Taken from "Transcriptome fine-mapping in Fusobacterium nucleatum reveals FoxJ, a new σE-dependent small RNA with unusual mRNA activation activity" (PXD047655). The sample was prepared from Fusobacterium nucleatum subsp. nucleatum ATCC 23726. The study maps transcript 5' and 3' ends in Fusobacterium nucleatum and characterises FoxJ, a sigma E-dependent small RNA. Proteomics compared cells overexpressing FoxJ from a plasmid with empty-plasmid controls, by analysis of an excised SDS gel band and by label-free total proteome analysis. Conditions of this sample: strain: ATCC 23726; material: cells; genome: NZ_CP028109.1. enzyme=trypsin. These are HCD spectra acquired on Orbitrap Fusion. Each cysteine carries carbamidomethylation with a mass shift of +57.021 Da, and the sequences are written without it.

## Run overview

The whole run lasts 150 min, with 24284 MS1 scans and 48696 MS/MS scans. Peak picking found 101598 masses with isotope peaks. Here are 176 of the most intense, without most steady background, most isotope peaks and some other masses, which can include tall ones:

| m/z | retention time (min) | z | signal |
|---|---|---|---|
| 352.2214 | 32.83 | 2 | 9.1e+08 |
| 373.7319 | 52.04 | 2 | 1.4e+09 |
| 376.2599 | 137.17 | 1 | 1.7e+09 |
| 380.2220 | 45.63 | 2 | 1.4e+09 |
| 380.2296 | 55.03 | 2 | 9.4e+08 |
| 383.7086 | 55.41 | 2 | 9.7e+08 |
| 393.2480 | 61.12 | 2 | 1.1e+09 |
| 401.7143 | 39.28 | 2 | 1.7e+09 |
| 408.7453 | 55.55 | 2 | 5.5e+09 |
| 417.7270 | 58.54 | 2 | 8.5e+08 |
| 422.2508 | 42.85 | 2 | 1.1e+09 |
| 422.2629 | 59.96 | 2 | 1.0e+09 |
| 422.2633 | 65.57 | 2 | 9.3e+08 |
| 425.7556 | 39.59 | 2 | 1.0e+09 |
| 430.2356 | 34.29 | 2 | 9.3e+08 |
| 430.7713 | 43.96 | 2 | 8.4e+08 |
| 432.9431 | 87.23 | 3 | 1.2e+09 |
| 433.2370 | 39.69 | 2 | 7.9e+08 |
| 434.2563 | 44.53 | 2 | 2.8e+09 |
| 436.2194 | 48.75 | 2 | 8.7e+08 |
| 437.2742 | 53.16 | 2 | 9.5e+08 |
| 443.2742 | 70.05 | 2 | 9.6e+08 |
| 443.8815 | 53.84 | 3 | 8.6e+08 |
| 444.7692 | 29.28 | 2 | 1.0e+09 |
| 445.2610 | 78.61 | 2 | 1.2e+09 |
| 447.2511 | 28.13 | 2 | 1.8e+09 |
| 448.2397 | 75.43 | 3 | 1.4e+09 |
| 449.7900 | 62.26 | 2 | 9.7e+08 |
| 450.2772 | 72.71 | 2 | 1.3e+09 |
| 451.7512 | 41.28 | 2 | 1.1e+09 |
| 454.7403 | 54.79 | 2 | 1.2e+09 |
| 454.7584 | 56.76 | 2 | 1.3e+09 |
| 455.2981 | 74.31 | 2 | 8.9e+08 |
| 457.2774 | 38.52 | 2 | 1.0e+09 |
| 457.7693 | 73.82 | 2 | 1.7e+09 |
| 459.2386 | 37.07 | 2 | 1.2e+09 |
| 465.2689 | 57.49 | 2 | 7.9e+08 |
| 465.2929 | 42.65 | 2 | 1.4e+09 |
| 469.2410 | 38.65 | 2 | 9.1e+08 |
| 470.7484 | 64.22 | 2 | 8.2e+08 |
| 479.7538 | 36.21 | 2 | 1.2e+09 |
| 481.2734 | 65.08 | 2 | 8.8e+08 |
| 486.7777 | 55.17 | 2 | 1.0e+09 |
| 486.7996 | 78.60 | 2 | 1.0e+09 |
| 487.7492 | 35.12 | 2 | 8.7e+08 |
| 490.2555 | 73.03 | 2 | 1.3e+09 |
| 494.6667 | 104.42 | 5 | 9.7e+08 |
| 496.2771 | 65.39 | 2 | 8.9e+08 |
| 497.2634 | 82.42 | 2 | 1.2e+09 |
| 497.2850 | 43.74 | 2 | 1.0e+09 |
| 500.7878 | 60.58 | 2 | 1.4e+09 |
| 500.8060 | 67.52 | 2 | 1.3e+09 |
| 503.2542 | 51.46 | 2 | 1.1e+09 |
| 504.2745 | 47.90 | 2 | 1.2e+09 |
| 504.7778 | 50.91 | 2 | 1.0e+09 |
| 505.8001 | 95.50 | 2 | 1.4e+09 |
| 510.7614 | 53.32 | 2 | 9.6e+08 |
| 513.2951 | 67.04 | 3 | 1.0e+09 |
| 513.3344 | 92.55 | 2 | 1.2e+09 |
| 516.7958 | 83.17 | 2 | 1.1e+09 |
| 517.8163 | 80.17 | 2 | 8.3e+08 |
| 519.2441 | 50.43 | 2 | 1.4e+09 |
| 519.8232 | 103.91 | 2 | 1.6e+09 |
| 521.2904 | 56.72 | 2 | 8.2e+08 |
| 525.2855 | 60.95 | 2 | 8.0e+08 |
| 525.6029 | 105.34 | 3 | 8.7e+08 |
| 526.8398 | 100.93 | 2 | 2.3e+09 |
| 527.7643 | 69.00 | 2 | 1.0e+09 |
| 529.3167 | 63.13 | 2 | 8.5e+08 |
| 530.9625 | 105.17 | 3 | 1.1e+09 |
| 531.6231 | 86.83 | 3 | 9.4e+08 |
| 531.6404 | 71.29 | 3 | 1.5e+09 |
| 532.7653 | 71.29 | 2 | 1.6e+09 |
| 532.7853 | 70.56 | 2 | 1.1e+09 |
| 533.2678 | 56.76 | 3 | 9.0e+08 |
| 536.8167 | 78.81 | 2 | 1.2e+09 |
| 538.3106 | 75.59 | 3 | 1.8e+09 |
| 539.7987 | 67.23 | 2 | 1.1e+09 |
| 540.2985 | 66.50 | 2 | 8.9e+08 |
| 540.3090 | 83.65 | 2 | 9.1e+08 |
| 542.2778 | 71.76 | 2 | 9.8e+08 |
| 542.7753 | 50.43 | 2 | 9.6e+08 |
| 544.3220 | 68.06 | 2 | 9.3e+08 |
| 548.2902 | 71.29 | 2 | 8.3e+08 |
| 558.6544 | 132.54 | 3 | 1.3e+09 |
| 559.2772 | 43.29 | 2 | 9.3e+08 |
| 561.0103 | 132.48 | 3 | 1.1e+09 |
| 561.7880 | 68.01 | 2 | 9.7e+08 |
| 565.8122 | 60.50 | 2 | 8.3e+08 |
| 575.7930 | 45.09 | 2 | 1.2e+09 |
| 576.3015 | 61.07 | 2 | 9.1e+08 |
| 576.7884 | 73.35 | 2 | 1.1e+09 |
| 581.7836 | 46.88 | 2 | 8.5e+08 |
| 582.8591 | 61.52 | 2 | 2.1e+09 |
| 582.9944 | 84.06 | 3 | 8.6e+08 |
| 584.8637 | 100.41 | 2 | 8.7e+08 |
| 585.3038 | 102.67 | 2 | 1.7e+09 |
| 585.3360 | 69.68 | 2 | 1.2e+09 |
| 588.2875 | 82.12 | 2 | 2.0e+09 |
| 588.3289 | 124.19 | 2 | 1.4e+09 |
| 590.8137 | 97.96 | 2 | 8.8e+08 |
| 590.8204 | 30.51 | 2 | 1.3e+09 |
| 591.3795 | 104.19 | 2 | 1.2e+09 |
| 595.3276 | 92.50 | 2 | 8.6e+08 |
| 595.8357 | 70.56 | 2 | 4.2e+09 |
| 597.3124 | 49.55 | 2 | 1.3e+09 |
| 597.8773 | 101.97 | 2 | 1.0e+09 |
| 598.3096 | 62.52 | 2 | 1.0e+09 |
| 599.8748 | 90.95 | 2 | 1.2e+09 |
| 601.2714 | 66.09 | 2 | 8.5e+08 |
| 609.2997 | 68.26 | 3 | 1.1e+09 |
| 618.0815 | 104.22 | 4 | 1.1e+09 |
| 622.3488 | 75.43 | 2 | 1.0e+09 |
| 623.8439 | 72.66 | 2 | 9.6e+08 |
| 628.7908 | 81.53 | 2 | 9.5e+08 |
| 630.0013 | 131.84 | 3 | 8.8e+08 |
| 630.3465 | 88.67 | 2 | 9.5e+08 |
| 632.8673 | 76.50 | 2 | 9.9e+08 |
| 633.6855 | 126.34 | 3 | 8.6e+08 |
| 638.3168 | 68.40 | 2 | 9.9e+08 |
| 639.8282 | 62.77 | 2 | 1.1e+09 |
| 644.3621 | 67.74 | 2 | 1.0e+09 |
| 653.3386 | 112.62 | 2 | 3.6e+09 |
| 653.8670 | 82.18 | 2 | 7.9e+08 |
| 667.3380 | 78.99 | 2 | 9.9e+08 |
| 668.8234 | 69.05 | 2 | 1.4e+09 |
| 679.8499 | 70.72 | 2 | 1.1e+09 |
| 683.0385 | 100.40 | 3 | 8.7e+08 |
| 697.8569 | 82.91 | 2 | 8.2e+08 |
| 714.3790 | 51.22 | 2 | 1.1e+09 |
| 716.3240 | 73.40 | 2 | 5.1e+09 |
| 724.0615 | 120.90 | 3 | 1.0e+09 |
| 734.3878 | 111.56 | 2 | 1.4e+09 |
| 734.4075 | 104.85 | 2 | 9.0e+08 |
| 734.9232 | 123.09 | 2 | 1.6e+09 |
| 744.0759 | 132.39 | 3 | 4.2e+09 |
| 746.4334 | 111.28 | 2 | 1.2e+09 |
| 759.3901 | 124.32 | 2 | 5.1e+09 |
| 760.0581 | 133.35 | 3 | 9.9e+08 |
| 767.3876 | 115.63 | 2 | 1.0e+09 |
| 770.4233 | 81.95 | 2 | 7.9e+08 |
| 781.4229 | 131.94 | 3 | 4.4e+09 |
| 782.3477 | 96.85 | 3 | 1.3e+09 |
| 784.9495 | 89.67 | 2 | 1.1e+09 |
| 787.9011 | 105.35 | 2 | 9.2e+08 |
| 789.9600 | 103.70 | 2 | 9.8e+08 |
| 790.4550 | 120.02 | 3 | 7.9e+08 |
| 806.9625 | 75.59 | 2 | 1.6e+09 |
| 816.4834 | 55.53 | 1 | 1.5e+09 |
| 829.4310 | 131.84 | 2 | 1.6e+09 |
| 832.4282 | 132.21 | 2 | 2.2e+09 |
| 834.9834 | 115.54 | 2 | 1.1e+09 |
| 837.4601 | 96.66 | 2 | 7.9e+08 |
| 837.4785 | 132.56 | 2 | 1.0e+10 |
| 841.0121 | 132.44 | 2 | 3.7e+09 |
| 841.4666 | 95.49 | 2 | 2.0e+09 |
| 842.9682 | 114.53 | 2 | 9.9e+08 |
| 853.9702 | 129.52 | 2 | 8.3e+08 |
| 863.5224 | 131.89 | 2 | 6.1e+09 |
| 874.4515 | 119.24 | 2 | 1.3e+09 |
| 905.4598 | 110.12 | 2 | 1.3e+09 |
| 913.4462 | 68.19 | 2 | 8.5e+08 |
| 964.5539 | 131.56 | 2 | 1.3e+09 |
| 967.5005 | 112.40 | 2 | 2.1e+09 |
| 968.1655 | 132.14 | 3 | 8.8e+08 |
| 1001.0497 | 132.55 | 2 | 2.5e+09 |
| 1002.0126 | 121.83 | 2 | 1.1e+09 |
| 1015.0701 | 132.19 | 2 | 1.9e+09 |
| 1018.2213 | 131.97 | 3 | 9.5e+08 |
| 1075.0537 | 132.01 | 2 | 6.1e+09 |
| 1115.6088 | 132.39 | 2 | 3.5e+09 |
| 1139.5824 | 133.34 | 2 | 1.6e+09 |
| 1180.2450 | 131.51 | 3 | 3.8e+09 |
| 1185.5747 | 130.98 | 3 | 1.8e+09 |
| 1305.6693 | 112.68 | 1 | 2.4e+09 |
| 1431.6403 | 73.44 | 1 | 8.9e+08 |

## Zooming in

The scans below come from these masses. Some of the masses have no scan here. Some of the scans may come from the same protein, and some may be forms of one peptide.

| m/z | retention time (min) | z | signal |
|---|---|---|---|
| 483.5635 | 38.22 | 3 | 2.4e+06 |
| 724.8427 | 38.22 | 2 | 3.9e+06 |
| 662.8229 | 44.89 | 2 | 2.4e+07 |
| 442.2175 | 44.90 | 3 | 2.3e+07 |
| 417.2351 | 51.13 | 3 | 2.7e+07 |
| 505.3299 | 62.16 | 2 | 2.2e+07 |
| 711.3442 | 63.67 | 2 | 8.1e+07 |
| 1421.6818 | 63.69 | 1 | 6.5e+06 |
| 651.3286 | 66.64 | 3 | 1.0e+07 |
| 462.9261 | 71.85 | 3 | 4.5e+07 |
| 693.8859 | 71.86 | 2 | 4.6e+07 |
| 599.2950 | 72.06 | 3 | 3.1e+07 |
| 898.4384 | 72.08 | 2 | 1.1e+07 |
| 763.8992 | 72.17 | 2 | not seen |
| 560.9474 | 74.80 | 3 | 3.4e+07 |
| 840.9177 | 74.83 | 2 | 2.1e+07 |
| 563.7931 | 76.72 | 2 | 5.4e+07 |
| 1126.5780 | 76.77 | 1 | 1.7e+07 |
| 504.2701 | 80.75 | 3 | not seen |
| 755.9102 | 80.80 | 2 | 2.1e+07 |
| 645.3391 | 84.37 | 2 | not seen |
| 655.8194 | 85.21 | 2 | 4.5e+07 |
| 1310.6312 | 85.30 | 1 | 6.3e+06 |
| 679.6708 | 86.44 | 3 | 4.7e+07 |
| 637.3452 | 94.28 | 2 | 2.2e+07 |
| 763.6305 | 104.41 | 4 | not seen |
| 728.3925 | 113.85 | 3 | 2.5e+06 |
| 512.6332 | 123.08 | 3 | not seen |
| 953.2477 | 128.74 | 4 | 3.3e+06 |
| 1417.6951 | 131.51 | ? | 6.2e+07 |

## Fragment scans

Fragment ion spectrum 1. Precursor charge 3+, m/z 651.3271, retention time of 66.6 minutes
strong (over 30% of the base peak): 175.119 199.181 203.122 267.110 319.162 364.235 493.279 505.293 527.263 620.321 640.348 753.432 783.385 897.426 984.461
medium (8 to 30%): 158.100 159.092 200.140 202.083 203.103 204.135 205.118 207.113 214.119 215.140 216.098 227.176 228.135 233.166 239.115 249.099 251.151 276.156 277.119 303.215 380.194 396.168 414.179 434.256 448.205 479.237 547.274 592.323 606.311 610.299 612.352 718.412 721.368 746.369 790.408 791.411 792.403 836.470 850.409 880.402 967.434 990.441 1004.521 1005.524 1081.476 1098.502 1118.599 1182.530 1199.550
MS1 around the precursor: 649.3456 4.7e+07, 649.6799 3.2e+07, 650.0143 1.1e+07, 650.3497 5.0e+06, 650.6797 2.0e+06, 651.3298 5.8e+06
Fragment matches: 175.119: y1, 199.181: a2, 202.083: int(NS), 215.140: int(IT), 216.098: int(TN), 227.176: b2, 239.115: int(HE-CO), 249.099: int(HE-H2O), 251.151: int(IH), 267.110: int(HE), 277.119: int(EF), 303.215: y2, 364.235: b3, 380.194: int(IHE), 396.168: int(HEF-H2O), 414.179: int(HEF), 434.256: y3, 493.279: b4, 505.293: y4, 527.263: int(IHEF), 612.352: a5, 620.321: y5, 640.348: b5, 753.432: b6, 783.385: y6, 836.470: b7-H2O, 880.402: y7-NH3, 897.426: y7, 967.434: y8-NH3, 984.461: y8, 1081.476: y9-NH3, 1098.502: y9, 1182.530: y10-NH3, 1199.550: y10
Plausible peptides:
1) IIHEFITNSNYDAMKR [0.99]

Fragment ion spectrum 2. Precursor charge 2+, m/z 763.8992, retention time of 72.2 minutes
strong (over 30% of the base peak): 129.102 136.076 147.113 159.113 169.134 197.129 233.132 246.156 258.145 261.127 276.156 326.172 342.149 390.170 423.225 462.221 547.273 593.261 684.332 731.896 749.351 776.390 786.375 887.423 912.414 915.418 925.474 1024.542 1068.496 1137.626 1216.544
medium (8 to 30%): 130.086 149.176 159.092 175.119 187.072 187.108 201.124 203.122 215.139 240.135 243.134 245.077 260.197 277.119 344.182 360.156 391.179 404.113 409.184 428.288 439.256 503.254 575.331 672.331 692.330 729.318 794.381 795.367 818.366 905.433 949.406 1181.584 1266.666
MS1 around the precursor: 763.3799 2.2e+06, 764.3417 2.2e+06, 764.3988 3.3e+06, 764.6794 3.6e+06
Fragment matches: 129.102: y1-H2O, 130.086: y1-NH3, 147.113: y1, 197.129: b2-CH4SO, 233.132: a2, 258.145: y2-H2O, 261.127: b2, 276.156: y2, 326.172: b3-CH4SO, 390.170: b3, 391.179: y3, 409.184: int(HGVD), 439.256: b4-CH4SO, 503.254: b4, 547.273: y5, 684.332: y6, 731.896: precursor-CH4SO^2, 794.381: y7-H2O, 795.367: y7-NH3, 925.474: y8, 1024.542: y9, 1137.626: y10, 1266.666: y11
Plausible peptides:
1) M[Oxidation]LELVLQHGVDEK [0.99]
Probable co-eluting peptide: SVAREENEVSDYYGVMGEEK [z=3] - 187.108: b2, 462.221: y4, 593.261: y5, 672.331: b6, 692.330: y6, 749.351: y7, 786.375: b7, 912.414: y8, 915.418: b8, 1216.544: b11

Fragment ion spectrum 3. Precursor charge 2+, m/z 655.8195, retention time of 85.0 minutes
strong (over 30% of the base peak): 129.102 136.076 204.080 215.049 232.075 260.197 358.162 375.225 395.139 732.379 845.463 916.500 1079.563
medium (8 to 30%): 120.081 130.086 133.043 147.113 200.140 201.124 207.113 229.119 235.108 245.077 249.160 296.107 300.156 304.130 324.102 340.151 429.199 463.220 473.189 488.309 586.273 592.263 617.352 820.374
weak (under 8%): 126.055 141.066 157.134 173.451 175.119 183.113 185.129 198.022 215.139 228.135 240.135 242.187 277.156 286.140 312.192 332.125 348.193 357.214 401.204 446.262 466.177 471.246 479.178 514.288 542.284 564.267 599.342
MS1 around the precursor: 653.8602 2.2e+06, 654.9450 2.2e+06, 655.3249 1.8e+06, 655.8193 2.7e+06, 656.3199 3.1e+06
Fragment matches: 129.102: y1-H2O, 130.086: y1-NH3, 133.043: immonium C(cam), 136.076: immonium Y, 147.113: y1, 157.134: int(AL-CO), 185.129: int(AL), 201.124: int(LD-CO), 204.080: a2, 207.113: int(YA-CO), 229.119: int(LD), 232.075: b2, 235.108: int(YA), 242.187: y2-H2O, 245.077: int(DE), 260.197: y2, 296.107: int(CY-CO), 300.156: int(ALD), 324.102: int(CY), 340.151: int(LDE-H2O), 348.193: int(YAL), 357.214: y3-H2O, 358.162: int(LDE), 375.225: y3, 395.139: b3, 429.199: int(ALDE), 463.220: int(YALD), 466.177: b4, 471.246: int(LDEI), 473.189: int(DEID), 488.309: y4, 599.342: y5-H2O, 617.352: y5, 732.379: y6, 845.463: y7, 916.500: y8, 1079.563: y9
Plausible peptides:
1) ACYALDEIDLK [0.99]

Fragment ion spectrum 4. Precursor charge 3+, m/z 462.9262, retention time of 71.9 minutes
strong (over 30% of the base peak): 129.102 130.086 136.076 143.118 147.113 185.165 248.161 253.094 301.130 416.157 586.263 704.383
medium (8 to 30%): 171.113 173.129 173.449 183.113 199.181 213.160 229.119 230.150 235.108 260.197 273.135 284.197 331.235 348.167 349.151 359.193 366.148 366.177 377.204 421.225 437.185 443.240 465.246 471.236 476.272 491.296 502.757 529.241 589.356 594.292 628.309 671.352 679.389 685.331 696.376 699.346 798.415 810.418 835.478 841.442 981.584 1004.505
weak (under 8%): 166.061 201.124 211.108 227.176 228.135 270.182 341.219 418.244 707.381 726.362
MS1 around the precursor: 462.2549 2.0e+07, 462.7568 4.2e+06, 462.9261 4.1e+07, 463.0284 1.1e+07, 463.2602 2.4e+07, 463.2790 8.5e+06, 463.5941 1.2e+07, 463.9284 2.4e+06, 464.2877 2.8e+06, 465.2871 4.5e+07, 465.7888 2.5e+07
Fragment matches: 129.102: y1-H2O, 130.086: y1-NH3, 136.076: immonium Y, 143.118: int(GI-CO), 147.113: y1, 171.113: int(GI), 185.165: a2, 201.124: int(DI-CO), 213.160: b2, 229.119: int(DI), 230.150: y2-H2O, 248.161: y2, 253.094: int(HD), 270.182: b3, 273.135: int(YH-CO), 301.130: int(YH), 359.193: y3-H2O, 366.177: int(HDI), 377.204: y3, 416.157: int(YHD), 421.225: y7^2, 465.246: int(HDIV), 471.236: int(GIYH), 476.272: y4, 502.757: y8^2, 529.241: int(IYHD), 589.356: y5, 704.383: y6, 798.415: b7, 841.442: y7, 1004.505: y8
Plausible peptides:
1) LVGIYHDIVETK [0.99]

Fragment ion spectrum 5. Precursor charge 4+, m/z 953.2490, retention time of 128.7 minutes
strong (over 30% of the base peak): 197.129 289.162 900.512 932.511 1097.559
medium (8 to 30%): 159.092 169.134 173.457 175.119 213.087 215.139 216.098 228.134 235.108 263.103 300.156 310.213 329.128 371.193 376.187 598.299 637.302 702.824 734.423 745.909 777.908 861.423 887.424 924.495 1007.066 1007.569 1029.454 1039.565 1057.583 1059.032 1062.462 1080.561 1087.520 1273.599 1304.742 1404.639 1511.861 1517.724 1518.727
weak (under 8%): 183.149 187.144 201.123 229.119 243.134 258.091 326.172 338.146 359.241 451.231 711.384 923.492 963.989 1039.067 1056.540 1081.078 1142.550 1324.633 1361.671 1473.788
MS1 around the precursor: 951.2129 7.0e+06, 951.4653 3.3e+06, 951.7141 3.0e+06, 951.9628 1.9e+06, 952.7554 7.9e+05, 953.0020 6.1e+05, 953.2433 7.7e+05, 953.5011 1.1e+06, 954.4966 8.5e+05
Fragment matches: none
Plausible peptides: unknown

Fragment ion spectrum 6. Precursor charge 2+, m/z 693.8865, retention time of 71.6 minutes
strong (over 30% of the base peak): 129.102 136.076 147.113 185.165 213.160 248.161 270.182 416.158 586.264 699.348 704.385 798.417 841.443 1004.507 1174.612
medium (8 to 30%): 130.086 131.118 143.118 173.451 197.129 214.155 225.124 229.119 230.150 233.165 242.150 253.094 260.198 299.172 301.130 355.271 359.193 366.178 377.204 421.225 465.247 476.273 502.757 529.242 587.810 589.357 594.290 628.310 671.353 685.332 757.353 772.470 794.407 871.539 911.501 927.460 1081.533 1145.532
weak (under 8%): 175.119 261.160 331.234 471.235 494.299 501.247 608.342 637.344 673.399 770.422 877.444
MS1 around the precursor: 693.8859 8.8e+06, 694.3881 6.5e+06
Same neutral mass as scan 4, in a different charge state and at about the same time. Recurring here: that scan's y3, y4, y5, y6, y7, y7^2, y8 and y8^2.
Fragment matches: 129.102: y1-H2O, 130.086: y1-NH3, 136.076: immonium Y, 147.113: y1, 185.165: a2, 213.160: b2, 229.119: int(DI), 230.150: y2-H2O, 248.161: y2, 253.094: int(HD), 270.182: b3, 301.130: int(YH), 359.193: y3-H2O, 366.178: int(HDI), 377.204: y3, 416.158: int(YHD), 421.225: y7^2, 465.247: int(HDIV), 471.235: int(GIYH), 476.273: y4, 502.757: y8^2, 529.242: int(IYHD), 587.810: y10^2, 589.357: y5, 637.344: y11^2, 704.385: y6, 770.422: a7, 798.417: b7, 841.443: y7, 911.501: b8, 1004.507: y8, 1174.612: y10
Plausible peptides:
1) LVGIYHDIVETK [0.99]

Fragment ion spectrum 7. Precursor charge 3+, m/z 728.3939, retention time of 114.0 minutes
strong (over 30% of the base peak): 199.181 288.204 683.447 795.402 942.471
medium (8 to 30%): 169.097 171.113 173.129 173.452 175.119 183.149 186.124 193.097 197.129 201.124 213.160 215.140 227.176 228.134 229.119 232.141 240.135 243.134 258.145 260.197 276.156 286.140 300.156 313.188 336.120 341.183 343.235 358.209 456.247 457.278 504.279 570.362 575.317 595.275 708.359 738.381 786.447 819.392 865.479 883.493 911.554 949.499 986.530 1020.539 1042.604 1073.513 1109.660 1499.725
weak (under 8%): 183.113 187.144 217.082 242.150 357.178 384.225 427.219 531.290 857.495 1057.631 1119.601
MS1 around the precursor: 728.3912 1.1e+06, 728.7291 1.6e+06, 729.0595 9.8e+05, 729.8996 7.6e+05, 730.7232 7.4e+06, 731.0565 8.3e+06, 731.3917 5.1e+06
Fragment matches: 175.119: y1, 232.141: y2, 531.290: y5, 786.447: y8, 986.530: y10
Plausible peptides:
1) TQQNIEAIGQIEAGVVLADGR as its M+1 isotope [0.60]

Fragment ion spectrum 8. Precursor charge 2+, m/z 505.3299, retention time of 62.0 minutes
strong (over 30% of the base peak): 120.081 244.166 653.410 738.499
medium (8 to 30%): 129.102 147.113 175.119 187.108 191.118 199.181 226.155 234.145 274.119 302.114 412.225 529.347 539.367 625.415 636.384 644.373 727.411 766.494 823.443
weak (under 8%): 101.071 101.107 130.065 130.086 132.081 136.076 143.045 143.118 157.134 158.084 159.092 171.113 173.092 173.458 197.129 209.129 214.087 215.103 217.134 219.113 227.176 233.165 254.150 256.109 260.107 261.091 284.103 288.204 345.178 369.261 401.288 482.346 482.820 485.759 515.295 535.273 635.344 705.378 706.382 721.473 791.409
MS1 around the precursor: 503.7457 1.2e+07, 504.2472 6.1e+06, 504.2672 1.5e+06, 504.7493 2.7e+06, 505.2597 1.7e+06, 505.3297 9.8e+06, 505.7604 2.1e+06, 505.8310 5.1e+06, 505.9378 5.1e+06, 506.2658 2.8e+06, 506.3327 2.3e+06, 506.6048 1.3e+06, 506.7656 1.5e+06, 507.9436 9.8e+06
Fragment matches: 101.107: immonium K, 129.102: y1-H2O, 130.086: y1-NH3, 147.113: y1, 226.155: y2-H2O, 233.165: b4-NH3^2, 244.166: y2, 369.261: b3, 482.346: b4, 539.367: b5, 625.415: a6, 636.384: b6-NH3, 653.410: b6, 738.499: a7, 766.494: b7
Plausible peptides:
1) RLVIGNIPK [0.99]
Probable co-eluting peptide: AFM[Oxidation]DQIIR [z=2] - 175.119: y1, 219.113: b2, 288.204: y2, 401.288: y3, 529.347: y4, 644.373: y5, 791.409: y6

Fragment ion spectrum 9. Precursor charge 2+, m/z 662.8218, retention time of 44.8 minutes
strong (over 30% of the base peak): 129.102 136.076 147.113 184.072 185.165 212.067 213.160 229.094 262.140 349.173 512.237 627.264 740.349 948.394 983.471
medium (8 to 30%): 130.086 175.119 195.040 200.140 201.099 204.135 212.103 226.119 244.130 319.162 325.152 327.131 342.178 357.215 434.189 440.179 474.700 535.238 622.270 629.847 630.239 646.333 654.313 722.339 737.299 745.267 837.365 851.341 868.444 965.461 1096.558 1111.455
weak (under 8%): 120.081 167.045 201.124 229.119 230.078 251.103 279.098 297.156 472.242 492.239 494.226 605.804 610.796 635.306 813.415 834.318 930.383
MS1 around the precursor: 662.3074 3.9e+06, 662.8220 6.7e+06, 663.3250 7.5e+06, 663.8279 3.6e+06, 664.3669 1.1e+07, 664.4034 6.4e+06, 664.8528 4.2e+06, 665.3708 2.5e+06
Fragment matches: 129.102: y1-H2O, 130.086: y1-NH3, 136.076: immonium Y, 147.113: y1, 201.099: a2, 201.124: int(ID-CO), 212.067: b2-NH3, 229.094: b2, 229.119: int(ID), 244.130: y2-H2O, 251.103: int(YS), 262.140: y2, 279.098: int(DY), 325.152: b3-NH3, 342.178: b3, 349.173: y3, 357.215: int(IDK), 440.179: b4-NH3, 472.242: int(DKID), 492.239: y8^2, 494.226: y4-H2O, 512.237: y4, 605.804: y10^2, 627.264: y5, 654.313: precursor-NH3^2, 722.339: y6-H2O, 740.349: y6, 813.415: b7, 868.444: y7, 965.461: y8-H2O, 983.471: y8, 1096.558: y9
Plausible peptides:
1) NNIDKIDYSDK [0.99]
Probable co-eluting peptide: VLYPNDSTDDGK [z=2] - 204.135: y2, 213.160: b2, 319.162: y3, 434.189: y4, 535.238: y5, 622.270: y6, 737.299: y7, 851.341: y8, 948.394: y9, 1111.455: y10

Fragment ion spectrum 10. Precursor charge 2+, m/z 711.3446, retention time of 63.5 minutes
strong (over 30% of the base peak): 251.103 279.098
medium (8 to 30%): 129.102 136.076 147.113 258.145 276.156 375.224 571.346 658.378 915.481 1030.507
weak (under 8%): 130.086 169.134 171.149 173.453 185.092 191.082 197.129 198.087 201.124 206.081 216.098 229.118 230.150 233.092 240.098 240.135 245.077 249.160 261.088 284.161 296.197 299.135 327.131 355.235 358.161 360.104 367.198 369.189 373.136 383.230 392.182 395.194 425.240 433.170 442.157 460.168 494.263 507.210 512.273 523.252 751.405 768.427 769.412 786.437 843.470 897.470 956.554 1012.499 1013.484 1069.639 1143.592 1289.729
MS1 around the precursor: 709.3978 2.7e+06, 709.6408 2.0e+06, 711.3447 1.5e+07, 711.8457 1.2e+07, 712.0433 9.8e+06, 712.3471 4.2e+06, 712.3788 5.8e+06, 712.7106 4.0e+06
Fragment matches: 129.102: y1-H2O, 130.086: y1-NH3, 136.076: immonium Y, 147.113: y1, 169.134: int(PV-CO), 185.092: int(SP), 197.129: int(PV), 201.124: int(LD-CO), 229.118: int(LD), 245.077: int(DE), 251.103: a2, 258.145: y2-H2O, 261.088: b2-H2O, 276.156: y2, 279.098: b2, 284.161: int(SPV), 296.197: int(PVV), 358.161: int(LDE), 373.136: int(DEQ), 375.224: y3, 383.230: int(SPVV), 392.182: b3, 425.240: int(PVVE), 460.168: int(DEQS), 507.210: b4, 571.346: y5, 658.378: y6, 768.427: y7-H2O, 769.412: y7-NH3, 786.437: y7, 897.470: y8-H2O, 915.481: y8, 1012.499: y9-H2O, 1013.484: y9-NH3, 1030.507: y9, 1143.592: y10
Plausible peptides:
1) DYLDEQSPVVEK [0.99]
Probable co-eluting peptide: GGTTSTKPDGYLLDRPSQLK [z=3] - 216.098: b3, 843.470: y7, 956.554: y8, 1069.639: y9, 1289.729: y11

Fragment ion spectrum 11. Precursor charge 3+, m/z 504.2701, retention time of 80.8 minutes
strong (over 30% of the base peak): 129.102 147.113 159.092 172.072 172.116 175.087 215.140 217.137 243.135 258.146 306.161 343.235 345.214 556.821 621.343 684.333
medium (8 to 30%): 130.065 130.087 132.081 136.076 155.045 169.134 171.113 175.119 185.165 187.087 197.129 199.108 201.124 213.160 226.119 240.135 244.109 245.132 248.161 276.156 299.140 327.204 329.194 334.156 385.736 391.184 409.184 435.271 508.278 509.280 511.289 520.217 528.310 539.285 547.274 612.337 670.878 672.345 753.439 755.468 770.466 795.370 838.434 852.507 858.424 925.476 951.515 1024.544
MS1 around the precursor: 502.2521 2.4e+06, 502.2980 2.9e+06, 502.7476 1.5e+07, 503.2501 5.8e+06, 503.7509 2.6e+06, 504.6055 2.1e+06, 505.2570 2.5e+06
Against scan 2, this peptide measures about 16.00 Da lighter. Recurring here: that scan's y1, y2, y3, y5, y6, y8 and y9. Shifted by that mass: scan 2's b2 to 245.132.
Fragment matches: 129.102: y1-H2O, 130.087: y1-NH3, 147.113: y1, 217.137: a2, 245.132: b2, 258.146: y2-H2O, 276.156: y2, 334.156: y6-NH3^2, 391.184: y3, 409.184: int(HGVD), 547.274: y5, 684.333: y6, 795.370: y7-NH3, 925.476: y8, 1024.544: y9
Plausible peptides:
1) MLELVLQHGVDEK [0.99]

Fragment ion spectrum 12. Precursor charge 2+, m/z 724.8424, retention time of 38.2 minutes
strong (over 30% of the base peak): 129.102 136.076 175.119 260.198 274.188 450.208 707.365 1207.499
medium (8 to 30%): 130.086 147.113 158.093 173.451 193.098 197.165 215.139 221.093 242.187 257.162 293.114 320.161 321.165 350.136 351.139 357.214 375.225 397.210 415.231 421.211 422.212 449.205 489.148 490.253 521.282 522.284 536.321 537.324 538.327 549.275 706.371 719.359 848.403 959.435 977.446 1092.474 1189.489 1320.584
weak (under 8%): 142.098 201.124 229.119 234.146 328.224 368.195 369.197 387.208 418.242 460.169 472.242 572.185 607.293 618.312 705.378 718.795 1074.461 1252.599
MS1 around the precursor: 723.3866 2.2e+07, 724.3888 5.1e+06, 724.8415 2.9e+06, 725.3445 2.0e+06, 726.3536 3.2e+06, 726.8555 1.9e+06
Fragment matches: 129.102: y1-H2O, 130.086: y1-NH3, 147.113: y1, 242.187: b2, 260.198: y2, 357.214: b3, 375.225: y3, 460.169: int(TQDD), 472.242: b4, 489.148: int(N[Deamidated]DEE), 490.253: y4, 618.312: y5, 719.359: y6, 848.403: y7, 959.435: b8, 977.446: y8, 1074.461: b9, 1092.474: y9, 1189.489: b10, 1207.499: y10, 1320.584: y11
Plausible peptides:
1) KIN[Deamidated]DEETQDDLK [0.99]

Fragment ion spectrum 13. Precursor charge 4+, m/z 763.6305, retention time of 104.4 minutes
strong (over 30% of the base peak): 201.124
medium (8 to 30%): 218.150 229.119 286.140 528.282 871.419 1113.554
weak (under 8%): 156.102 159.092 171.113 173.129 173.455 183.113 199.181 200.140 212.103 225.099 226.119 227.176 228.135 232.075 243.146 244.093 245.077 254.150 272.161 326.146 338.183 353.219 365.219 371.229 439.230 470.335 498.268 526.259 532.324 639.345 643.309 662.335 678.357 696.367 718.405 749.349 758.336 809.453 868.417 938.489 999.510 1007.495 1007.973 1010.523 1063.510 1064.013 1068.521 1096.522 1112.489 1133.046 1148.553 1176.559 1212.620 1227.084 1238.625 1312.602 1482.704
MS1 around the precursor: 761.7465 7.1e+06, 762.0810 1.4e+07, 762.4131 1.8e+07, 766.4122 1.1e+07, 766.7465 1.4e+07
Fragment matches: none
Plausible peptides: no reliable match

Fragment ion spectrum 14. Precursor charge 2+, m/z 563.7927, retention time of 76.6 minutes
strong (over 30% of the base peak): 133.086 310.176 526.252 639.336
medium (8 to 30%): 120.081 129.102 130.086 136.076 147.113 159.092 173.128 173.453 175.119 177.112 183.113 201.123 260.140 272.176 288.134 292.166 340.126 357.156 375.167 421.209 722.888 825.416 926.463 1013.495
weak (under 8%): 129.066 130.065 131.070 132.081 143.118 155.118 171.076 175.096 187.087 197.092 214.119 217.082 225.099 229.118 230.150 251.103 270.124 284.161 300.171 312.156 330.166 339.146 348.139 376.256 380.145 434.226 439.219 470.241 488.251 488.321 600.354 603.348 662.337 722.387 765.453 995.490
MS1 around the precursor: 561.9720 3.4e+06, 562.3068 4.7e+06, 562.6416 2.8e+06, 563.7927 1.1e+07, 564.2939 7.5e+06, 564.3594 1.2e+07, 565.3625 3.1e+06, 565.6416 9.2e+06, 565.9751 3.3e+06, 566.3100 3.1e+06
Fragment matches: 129.102: y1-H2O, 130.086: y1-NH3, 136.076: immonium Y, 147.113: y1, 159.092: immonium W, 173.128: a2, 183.113: b2-H2O, 201.123: b2, 217.082: int(SE), 260.140: int(TW-CO), 270.124: int(TW-H2O), 272.176: int(WI-CO), 284.161: b3-H2O, 288.134: int(TW), 292.166: y2-H2O, 300.171: int(WI), 310.176: y2, 312.156: int(ISE-H2O), 330.166: int(ISE), 357.156: int(STW-H2O), 375.167: int(STW), 380.145: int(SEY), 421.209: y3-H2O, 439.219: y3, 470.241: b4-H2O, 488.251: b4, 526.252: y4, 639.336: y5, 825.416: y6, 926.463: y7, 995.490: y8-H2O, 1013.495: y8
Plausible peptides:
1) ISTWISEYK [0.99]

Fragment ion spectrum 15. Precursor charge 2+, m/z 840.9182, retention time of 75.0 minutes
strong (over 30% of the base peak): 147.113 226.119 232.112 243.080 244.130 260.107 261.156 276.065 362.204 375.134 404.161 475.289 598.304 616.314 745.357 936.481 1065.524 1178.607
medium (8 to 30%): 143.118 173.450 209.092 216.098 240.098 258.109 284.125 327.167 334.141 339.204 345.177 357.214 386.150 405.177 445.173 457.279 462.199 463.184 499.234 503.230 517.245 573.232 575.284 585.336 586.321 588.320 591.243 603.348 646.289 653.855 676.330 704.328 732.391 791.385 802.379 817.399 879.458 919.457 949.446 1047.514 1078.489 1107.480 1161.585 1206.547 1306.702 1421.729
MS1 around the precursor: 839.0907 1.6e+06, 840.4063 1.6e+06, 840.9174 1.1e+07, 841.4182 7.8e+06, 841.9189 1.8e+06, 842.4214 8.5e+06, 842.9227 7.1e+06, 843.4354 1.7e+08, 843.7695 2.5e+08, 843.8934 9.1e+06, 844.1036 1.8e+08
Fragment matches: 147.113: y1, 216.098: int(TN), 232.112: a2, 240.098: int(EQ-H2O), 244.130: y2-NH3, 258.109: int(EQ), 260.107: b2, 261.156: y2, 276.065: int(CD), 334.141: int(EGF), 345.177: y3-NH3, 357.214: int(DKL), 362.204: y3, 375.134: b3, 404.161: int(CDK), 405.177: int(FEQ), 457.279: y4-H2O, 462.199: int(GFEQ), 463.184: int(EGFE), 475.289: y4, 503.230: b4, 517.245: int(CDKL), 585.336: y5-H2O, 586.321: y5-NH3, 588.320: a5, 598.304: b5-H2O, 603.348: y5, 616.314: b5, 653.855: y11^2, 732.391: y6, 745.357: b6, 791.385: y13^2, 802.379: b7, 879.458: y7, 919.457: y8-NH3, 936.481: y8, 949.446: b8, 1047.514: y9-H2O, 1065.524: y9, 1078.489: b9, 1161.585: y10-NH3, 1178.607: y10, 1206.547: b10, 1306.702: y11, 1421.729: y12
Plausible peptides:
1) VCDKLEGFEQLTNK [0.99]

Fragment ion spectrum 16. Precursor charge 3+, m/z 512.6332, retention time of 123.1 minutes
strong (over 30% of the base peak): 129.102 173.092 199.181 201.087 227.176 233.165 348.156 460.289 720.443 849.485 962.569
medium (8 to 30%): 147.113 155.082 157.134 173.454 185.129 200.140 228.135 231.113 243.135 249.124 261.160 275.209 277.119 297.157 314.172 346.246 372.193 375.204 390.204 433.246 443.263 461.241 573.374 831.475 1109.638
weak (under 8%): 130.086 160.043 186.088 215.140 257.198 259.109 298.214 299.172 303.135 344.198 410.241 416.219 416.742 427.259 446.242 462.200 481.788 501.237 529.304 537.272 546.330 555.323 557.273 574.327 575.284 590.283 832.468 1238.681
Fragment matches: 129.102: y1-H2O, 130.086: y1-NH3, 147.113: y1, 157.134: int(LA-CO), 173.092: int(AE-CO), 185.129: int(LA), 186.088: int(NA), 199.181: a2, 200.140: int(AK), 201.087: int(AE), 215.140: int(LE-CO), 227.176: b2, 228.135: int(IN), 233.165: int(FL-CO), 243.135: int(LE), 249.124: int(EF-CO), 257.198: y2-H2O, 259.109: int(EF-H2O), 261.160: int(FL), 275.209: y2, 277.119: int(EF), 298.214: b3, 299.172: int(INA), 314.172: int(LAE), 346.246: y3, 348.156: int(AEF), 372.193: int(EFL-H2O), 375.204: int(FIN), 390.204: int(EFL), 427.259: b4, 443.263: y4-NH3, 446.242: int(FINA), 460.289: y4, 461.241: int(LAEF), 481.788: y8^2, 537.272: int(FLEF), 546.330: a5, 555.323: y9^2, 573.374: y5, 574.327: b5, 720.443: y6, 831.475: y7-H2O, 849.485: y7, 962.569: y8, 1109.638: y9, 1238.681: y10
Plausible peptides:
1) LLAEFLEFINAKK [0.99]

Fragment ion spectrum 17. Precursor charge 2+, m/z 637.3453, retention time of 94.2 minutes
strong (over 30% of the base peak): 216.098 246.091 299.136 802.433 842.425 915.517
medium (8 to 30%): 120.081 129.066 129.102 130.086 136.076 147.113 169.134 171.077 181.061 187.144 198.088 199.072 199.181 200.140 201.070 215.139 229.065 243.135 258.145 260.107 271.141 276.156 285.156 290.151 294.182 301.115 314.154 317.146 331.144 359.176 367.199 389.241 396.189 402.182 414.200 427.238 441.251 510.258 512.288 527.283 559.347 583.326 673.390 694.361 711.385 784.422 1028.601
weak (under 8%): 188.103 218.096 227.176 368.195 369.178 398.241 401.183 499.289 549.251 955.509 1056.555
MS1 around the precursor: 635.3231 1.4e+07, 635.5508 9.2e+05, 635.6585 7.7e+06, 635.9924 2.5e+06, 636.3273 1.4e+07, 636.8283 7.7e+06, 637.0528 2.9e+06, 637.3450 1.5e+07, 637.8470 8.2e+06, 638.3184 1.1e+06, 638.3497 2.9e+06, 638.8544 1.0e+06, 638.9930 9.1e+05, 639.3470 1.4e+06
Fragment matches: 129.102: y1-H2O, 130.086: y1-NH3, 147.113: y1, 218.096: a2, 229.065: b2-NH3, 246.091: b2, 258.145: y2-H2O, 276.156: y2, 285.156: int(NGL), 301.115: int(ENG), 359.176: b3, 389.241: y3, 398.241: int(NGLL), 414.200: int(LENG), 559.347: y5, 673.390: y6, 784.422: y7-H2O, 802.433: y7, 915.517: y8, 1028.601: y9
Plausible peptides:
1) MNLLENGLLEK [0.99]

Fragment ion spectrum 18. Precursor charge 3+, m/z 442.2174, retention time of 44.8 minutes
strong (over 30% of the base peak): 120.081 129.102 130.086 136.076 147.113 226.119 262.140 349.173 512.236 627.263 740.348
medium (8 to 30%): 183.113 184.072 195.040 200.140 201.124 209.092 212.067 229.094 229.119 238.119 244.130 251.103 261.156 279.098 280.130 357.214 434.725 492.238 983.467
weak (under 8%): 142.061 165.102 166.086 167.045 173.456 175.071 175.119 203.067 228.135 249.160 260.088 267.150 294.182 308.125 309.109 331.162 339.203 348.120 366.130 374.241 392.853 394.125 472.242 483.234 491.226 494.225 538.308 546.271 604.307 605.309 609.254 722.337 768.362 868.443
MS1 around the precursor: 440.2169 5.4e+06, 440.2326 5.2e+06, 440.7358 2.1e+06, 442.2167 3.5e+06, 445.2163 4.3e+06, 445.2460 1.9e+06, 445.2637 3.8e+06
Same neutral mass as scan 9, at another charge and at about the same time. Shared peaks include scan 9's y2, y3, y4, y5, y6, y7, y8 and y8^2.
Fragment matches: 129.102: y1-H2O, 130.086: y1-NH3, 136.076: immonium Y, 147.113: y1, 166.086: y3-H2O^2, 175.071: int(SD-CO), 200.140: int(NI-CO), 201.124: int(ID-CO), 203.067: int(SD), 212.067: b2-NH3, 228.135: int(NI), 229.094: b2, 229.119: int(ID), 244.130: y2-H2O, 251.103: int(YS), 262.140: y2, 279.098: int(DY), 331.162: y3-H2O, 348.120: int(DYS-H2O), 349.173: y3, 357.214: int(IDK), 366.130: int(DYS), 434.725: y7^2, 472.242: int(DKID), 483.234: y8-H2O^2, 492.238: y8^2, 494.225: y4-H2O, 512.236: y4, 609.254: y5-H2O, 627.263: y5, 722.337: y6-H2O, 740.348: y6, 868.443: y7, 983.467: y8
Plausible peptides:
1) NNIDKIDYSDK [0.99]

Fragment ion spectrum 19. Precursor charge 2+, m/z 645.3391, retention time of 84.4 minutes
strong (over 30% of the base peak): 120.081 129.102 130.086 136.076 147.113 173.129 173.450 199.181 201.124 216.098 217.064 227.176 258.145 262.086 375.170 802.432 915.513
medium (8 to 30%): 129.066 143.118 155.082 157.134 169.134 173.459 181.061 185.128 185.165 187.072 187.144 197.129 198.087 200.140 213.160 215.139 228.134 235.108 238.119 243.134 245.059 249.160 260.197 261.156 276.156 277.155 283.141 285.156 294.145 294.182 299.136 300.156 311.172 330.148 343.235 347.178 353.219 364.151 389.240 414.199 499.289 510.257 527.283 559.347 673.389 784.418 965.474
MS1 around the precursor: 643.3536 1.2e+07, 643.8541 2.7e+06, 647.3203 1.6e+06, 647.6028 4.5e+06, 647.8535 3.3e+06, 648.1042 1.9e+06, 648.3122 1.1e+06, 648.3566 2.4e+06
Against scan 17, this peptide measures about 15.99 Da heavier. Recurring here: scan 17's y1, y2, y3, y5, y6, y7 and y8. Shifted by that mass: that scan's b2 to 262.086, b3 to 375.170.
Fragment matches: 129.102: y1-H2O, 130.086: y1-NH3, 147.113: y1, 198.087: b2-CH4SO, 245.059: b2-NH3, 258.145: y2-H2O, 262.086: b2, 276.156: y2, 285.156: int(NGL), 311.172: b3-CH4SO, 347.178: a3, 375.170: b3, 389.240: y3, 414.199: int(LENG), 559.347: y5, 673.389: y6, 784.418: y7-H2O, 802.432: y7, 915.513: y8
Plausible peptides:
1) M[Oxidation]NLLENGLLEK [0.90]

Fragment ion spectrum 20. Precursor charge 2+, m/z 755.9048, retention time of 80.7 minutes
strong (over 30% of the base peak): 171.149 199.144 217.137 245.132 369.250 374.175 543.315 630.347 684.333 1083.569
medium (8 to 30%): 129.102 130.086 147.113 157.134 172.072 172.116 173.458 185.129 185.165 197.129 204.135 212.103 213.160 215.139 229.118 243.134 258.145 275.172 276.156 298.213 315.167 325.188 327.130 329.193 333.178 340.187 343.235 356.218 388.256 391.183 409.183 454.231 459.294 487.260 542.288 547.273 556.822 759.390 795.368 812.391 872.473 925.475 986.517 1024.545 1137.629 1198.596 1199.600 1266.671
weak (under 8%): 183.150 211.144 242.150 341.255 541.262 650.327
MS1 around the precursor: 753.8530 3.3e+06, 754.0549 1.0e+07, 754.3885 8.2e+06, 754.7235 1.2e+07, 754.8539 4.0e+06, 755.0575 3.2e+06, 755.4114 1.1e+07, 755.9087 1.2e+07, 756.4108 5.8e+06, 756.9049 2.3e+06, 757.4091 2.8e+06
Same neutral mass as scan 11, in a different charge state and at about the same time. Recurring here: scan 11's b2, y1, y2, y3, y5, y6, y8 and y9.
Fragment matches: 129.102: y1-H2O, 130.086: y1-NH3, 147.113: y1, 217.137: a2, 245.132: b2, 258.145: y2-H2O, 276.156: y2, 356.218: int(LEL), 374.175: b3, 391.183: y3, 409.183: int(HGVD), 487.260: b4, 547.273: y5, 684.333: y6, 795.368: y7-NH3, 812.391: y7, 925.475: y8, 1024.545: y9, 1137.629: y10, 1266.671: y11
Plausible peptides:
1) MLELVLQHGVDEK [0.99]
Probable co-eluting peptide: VVIDPNLESPIEGK [z=2] - 199.144: b2, 204.135: y2, 333.178: y3, 543.315: y5, 630.347: y6, 759.390: y7, 872.473: y8, 986.517: y9, 1083.569: y10, 1198.596: y11

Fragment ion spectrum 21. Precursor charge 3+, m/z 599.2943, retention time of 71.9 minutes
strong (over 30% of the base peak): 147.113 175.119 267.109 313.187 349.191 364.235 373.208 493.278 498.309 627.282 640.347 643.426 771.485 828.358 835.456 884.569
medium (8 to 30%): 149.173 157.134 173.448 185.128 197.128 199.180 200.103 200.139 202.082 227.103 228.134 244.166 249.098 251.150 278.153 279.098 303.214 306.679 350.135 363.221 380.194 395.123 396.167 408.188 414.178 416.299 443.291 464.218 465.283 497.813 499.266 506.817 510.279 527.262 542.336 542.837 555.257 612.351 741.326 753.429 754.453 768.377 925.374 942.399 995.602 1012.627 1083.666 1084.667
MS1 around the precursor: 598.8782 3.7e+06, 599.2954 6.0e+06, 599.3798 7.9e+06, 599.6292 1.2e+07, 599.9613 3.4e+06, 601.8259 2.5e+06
Against scan 1, this peptide measures about 156.10 Da lighter. Recurring here: that scan's b3, b4, b5 and b6. Shifted by that mass: that scan's y2 to 147.113 (y1 here), y3 to 278.153 (y2 here), y4 to 349.191 (y3 here), y5 to 464.218 (y4 here), y6 to 627.282 (y5 here).
Fragment matches: 147.113: y1, 199.180: a2, 278.153: y2, 349.191: y3, 350.135: int(YDA), 364.235: b3, 380.194: int(IHE), 396.167: int(HEF-H2O), 414.178: int(HEF), 464.218: y4, 465.283: a4, 493.278: b4, 527.262: int(IHEF), 612.351: a5, 627.282: y5, 640.347: b5, 741.326: y6, 753.429: b6, 828.358: y7, 925.374: y8-NH3, 942.399: y8
Plausible peptides:
1) IIHEFITNSNYDAMK [0.99]
Probable co-eluting peptide: IAQLQNLIKR [z=2] - 175.119: y1, 185.128: b2, 303.214: y2, 313.187: b3, 416.299: y3, 643.426: y5, 771.485: y6, 884.569: y7, 1012.627: y8, 1083.666: y9

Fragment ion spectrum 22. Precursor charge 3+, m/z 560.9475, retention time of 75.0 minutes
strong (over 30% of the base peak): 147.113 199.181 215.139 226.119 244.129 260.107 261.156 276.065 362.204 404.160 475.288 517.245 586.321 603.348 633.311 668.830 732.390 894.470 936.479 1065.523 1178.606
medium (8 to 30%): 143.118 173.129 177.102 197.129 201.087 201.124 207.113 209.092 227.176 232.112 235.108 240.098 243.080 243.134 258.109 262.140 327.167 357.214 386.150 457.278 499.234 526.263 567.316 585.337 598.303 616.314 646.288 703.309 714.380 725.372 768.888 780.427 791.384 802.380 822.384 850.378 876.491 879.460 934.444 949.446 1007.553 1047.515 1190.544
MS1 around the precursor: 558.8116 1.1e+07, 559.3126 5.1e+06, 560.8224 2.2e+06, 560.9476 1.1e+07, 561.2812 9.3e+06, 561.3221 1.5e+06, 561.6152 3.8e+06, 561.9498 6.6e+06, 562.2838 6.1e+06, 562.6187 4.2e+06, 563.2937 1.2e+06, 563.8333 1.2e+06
Same neutral mass as scan 15, at another charge and at about the same time. The peaks in common include scan 15's y4, y5, y6, y7, y8, y9, y10 and y13^2.
Fragment matches: 147.113: y1, 197.129: int(LT-H2O), 215.139: int(LT), 232.112: a2, 240.098: int(EQ-H2O), 243.134: int(LE), 244.129: y2-NH3, 258.109: int(EQ), 260.107: b2, 261.156: y2, 276.065: int(CD), 357.214: int(DKL), 362.204: y3, 404.160: int(CDK), 457.278: y4-H2O, 475.288: y4, 517.245: int(CDKL), 585.337: y5-H2O, 586.321: y5-NH3, 598.303: b5-H2O, 603.348: y5, 616.314: b5, 714.380: y6-H2O, 732.390: y6, 791.384: y13^2, 802.380: b7, 879.460: y7, 936.479: y8, 949.446: b8, 1047.515: y9-H2O, 1065.523: y9, 1178.606: y10
Plausible peptides:
1) VCDKLEGFEQLTNK [0.99]

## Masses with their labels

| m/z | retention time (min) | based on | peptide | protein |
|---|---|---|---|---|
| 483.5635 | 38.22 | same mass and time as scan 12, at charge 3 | KIN[Deamidated]DEETQDDLK | ParB/Sulfiredoxin domain-containing protein (D5RF06) |
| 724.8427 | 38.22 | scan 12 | KIN[Deamidated]DEETQDDLK | ParB/Sulfiredoxin domain-containing protein (D5RF06) |
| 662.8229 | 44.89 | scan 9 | NNIDKIDYSDK | ParB/Sulfiredoxin domain-containing protein (D5RF06) |
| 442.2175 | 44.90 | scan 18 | NNIDKIDYSDK | ParB/Sulfiredoxin domain-containing protein (D5RF06) |
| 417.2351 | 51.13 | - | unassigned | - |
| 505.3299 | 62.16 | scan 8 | RLVIGNIPK | ParB/Sulfiredoxin domain-containing protein (D5RF06) |
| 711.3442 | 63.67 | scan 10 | DYLDEQSPVVEK | ParB/Sulfiredoxin domain-containing protein (D5RF06) |
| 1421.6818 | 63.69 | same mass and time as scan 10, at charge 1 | DYLDEQSPVVEK | ParB/Sulfiredoxin domain-containing protein (D5RF06) |
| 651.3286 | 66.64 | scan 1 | IIHEFITNSNYDAMKR | ParB/Sulfiredoxin domain-containing protein (D5RF06) |
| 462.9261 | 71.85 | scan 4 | LVGIYHDIVETK | ParB/Sulfiredoxin domain-containing protein (D5RF06) |
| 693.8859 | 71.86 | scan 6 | LVGIYHDIVETK | ParB/Sulfiredoxin domain-containing protein (D5RF06) |
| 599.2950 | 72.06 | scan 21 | IIHEFITNSNYDAMK | ParB/Sulfiredoxin domain-containing protein (D5RF06) |
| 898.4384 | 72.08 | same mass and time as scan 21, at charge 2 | IIHEFITNSNYDAMK | ParB/Sulfiredoxin domain-containing protein (D5RF06) |
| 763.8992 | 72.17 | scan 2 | M[Oxidation]LELVLQHGVDEK | ParB/Sulfiredoxin domain-containing protein (D5RF06) |
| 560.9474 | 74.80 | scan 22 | VCDKLEGFEQLTNK | ParB/Sulfiredoxin domain-containing protein (D5RF06) |
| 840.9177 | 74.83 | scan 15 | VCDKLEGFEQLTNK | ParB/Sulfiredoxin domain-containing protein (D5RF06) |
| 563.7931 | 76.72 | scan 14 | ISTWISEYK | ParB/Sulfiredoxin domain-containing protein (D5RF06) |
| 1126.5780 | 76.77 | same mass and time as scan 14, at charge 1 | ISTWISEYK | ParB/Sulfiredoxin domain-containing protein (D5RF06) |
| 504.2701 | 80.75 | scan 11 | MLELVLQHGVDEK | ParB/Sulfiredoxin domain-containing protein (D5RF06) |
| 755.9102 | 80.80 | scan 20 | MLELVLQHGVDEK | ParB/Sulfiredoxin domain-containing protein (D5RF06) |
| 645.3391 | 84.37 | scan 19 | M[Oxidation]NLLENGLLEK | ParB/Sulfiredoxin domain-containing protein (D5RF06) |
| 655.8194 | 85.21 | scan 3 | ACYALDEIDLK | ParB/Sulfiredoxin domain-containing protein (D5RF06) |
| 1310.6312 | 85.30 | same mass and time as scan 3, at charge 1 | ACYALDEIDLK | ParB/Sulfiredoxin domain-containing protein (D5RF06) |
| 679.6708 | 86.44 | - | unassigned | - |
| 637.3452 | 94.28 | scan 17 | MNLLENGLLEK | ParB/Sulfiredoxin domain-containing protein (D5RF06) |
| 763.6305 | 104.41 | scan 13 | unassigned | - |
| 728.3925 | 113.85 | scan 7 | TQQNIEAIGQIEAGVVLADGR as its M+1 isotope (uncertain) | ParB/Sulfiredoxin domain-containing protein (D5RF06), if the peptide is right |
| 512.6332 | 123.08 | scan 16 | LLAEFLEFINAKK | ParB/Sulfiredoxin domain-containing protein (D5RF06) |
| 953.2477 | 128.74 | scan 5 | unassigned | - |
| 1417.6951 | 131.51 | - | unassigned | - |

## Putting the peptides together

- Scans 1, 2, 3, 4, 6, 8, 9, 10, 11, 12, 14, 15, 16, 17, 18, 19, 20, 21 and 22: 13 peptides of ParB/Sulfiredoxin domain-containing protein (HMPREF0397_1791, D5RF06). These scans cover residues 1-11, 21-29, 50-58, 61-71, 77-92, 155-167, 176-187, 214-226, 249-260, 294-319 and 361-371 of its 405 residues. Scan 7 may belong here too.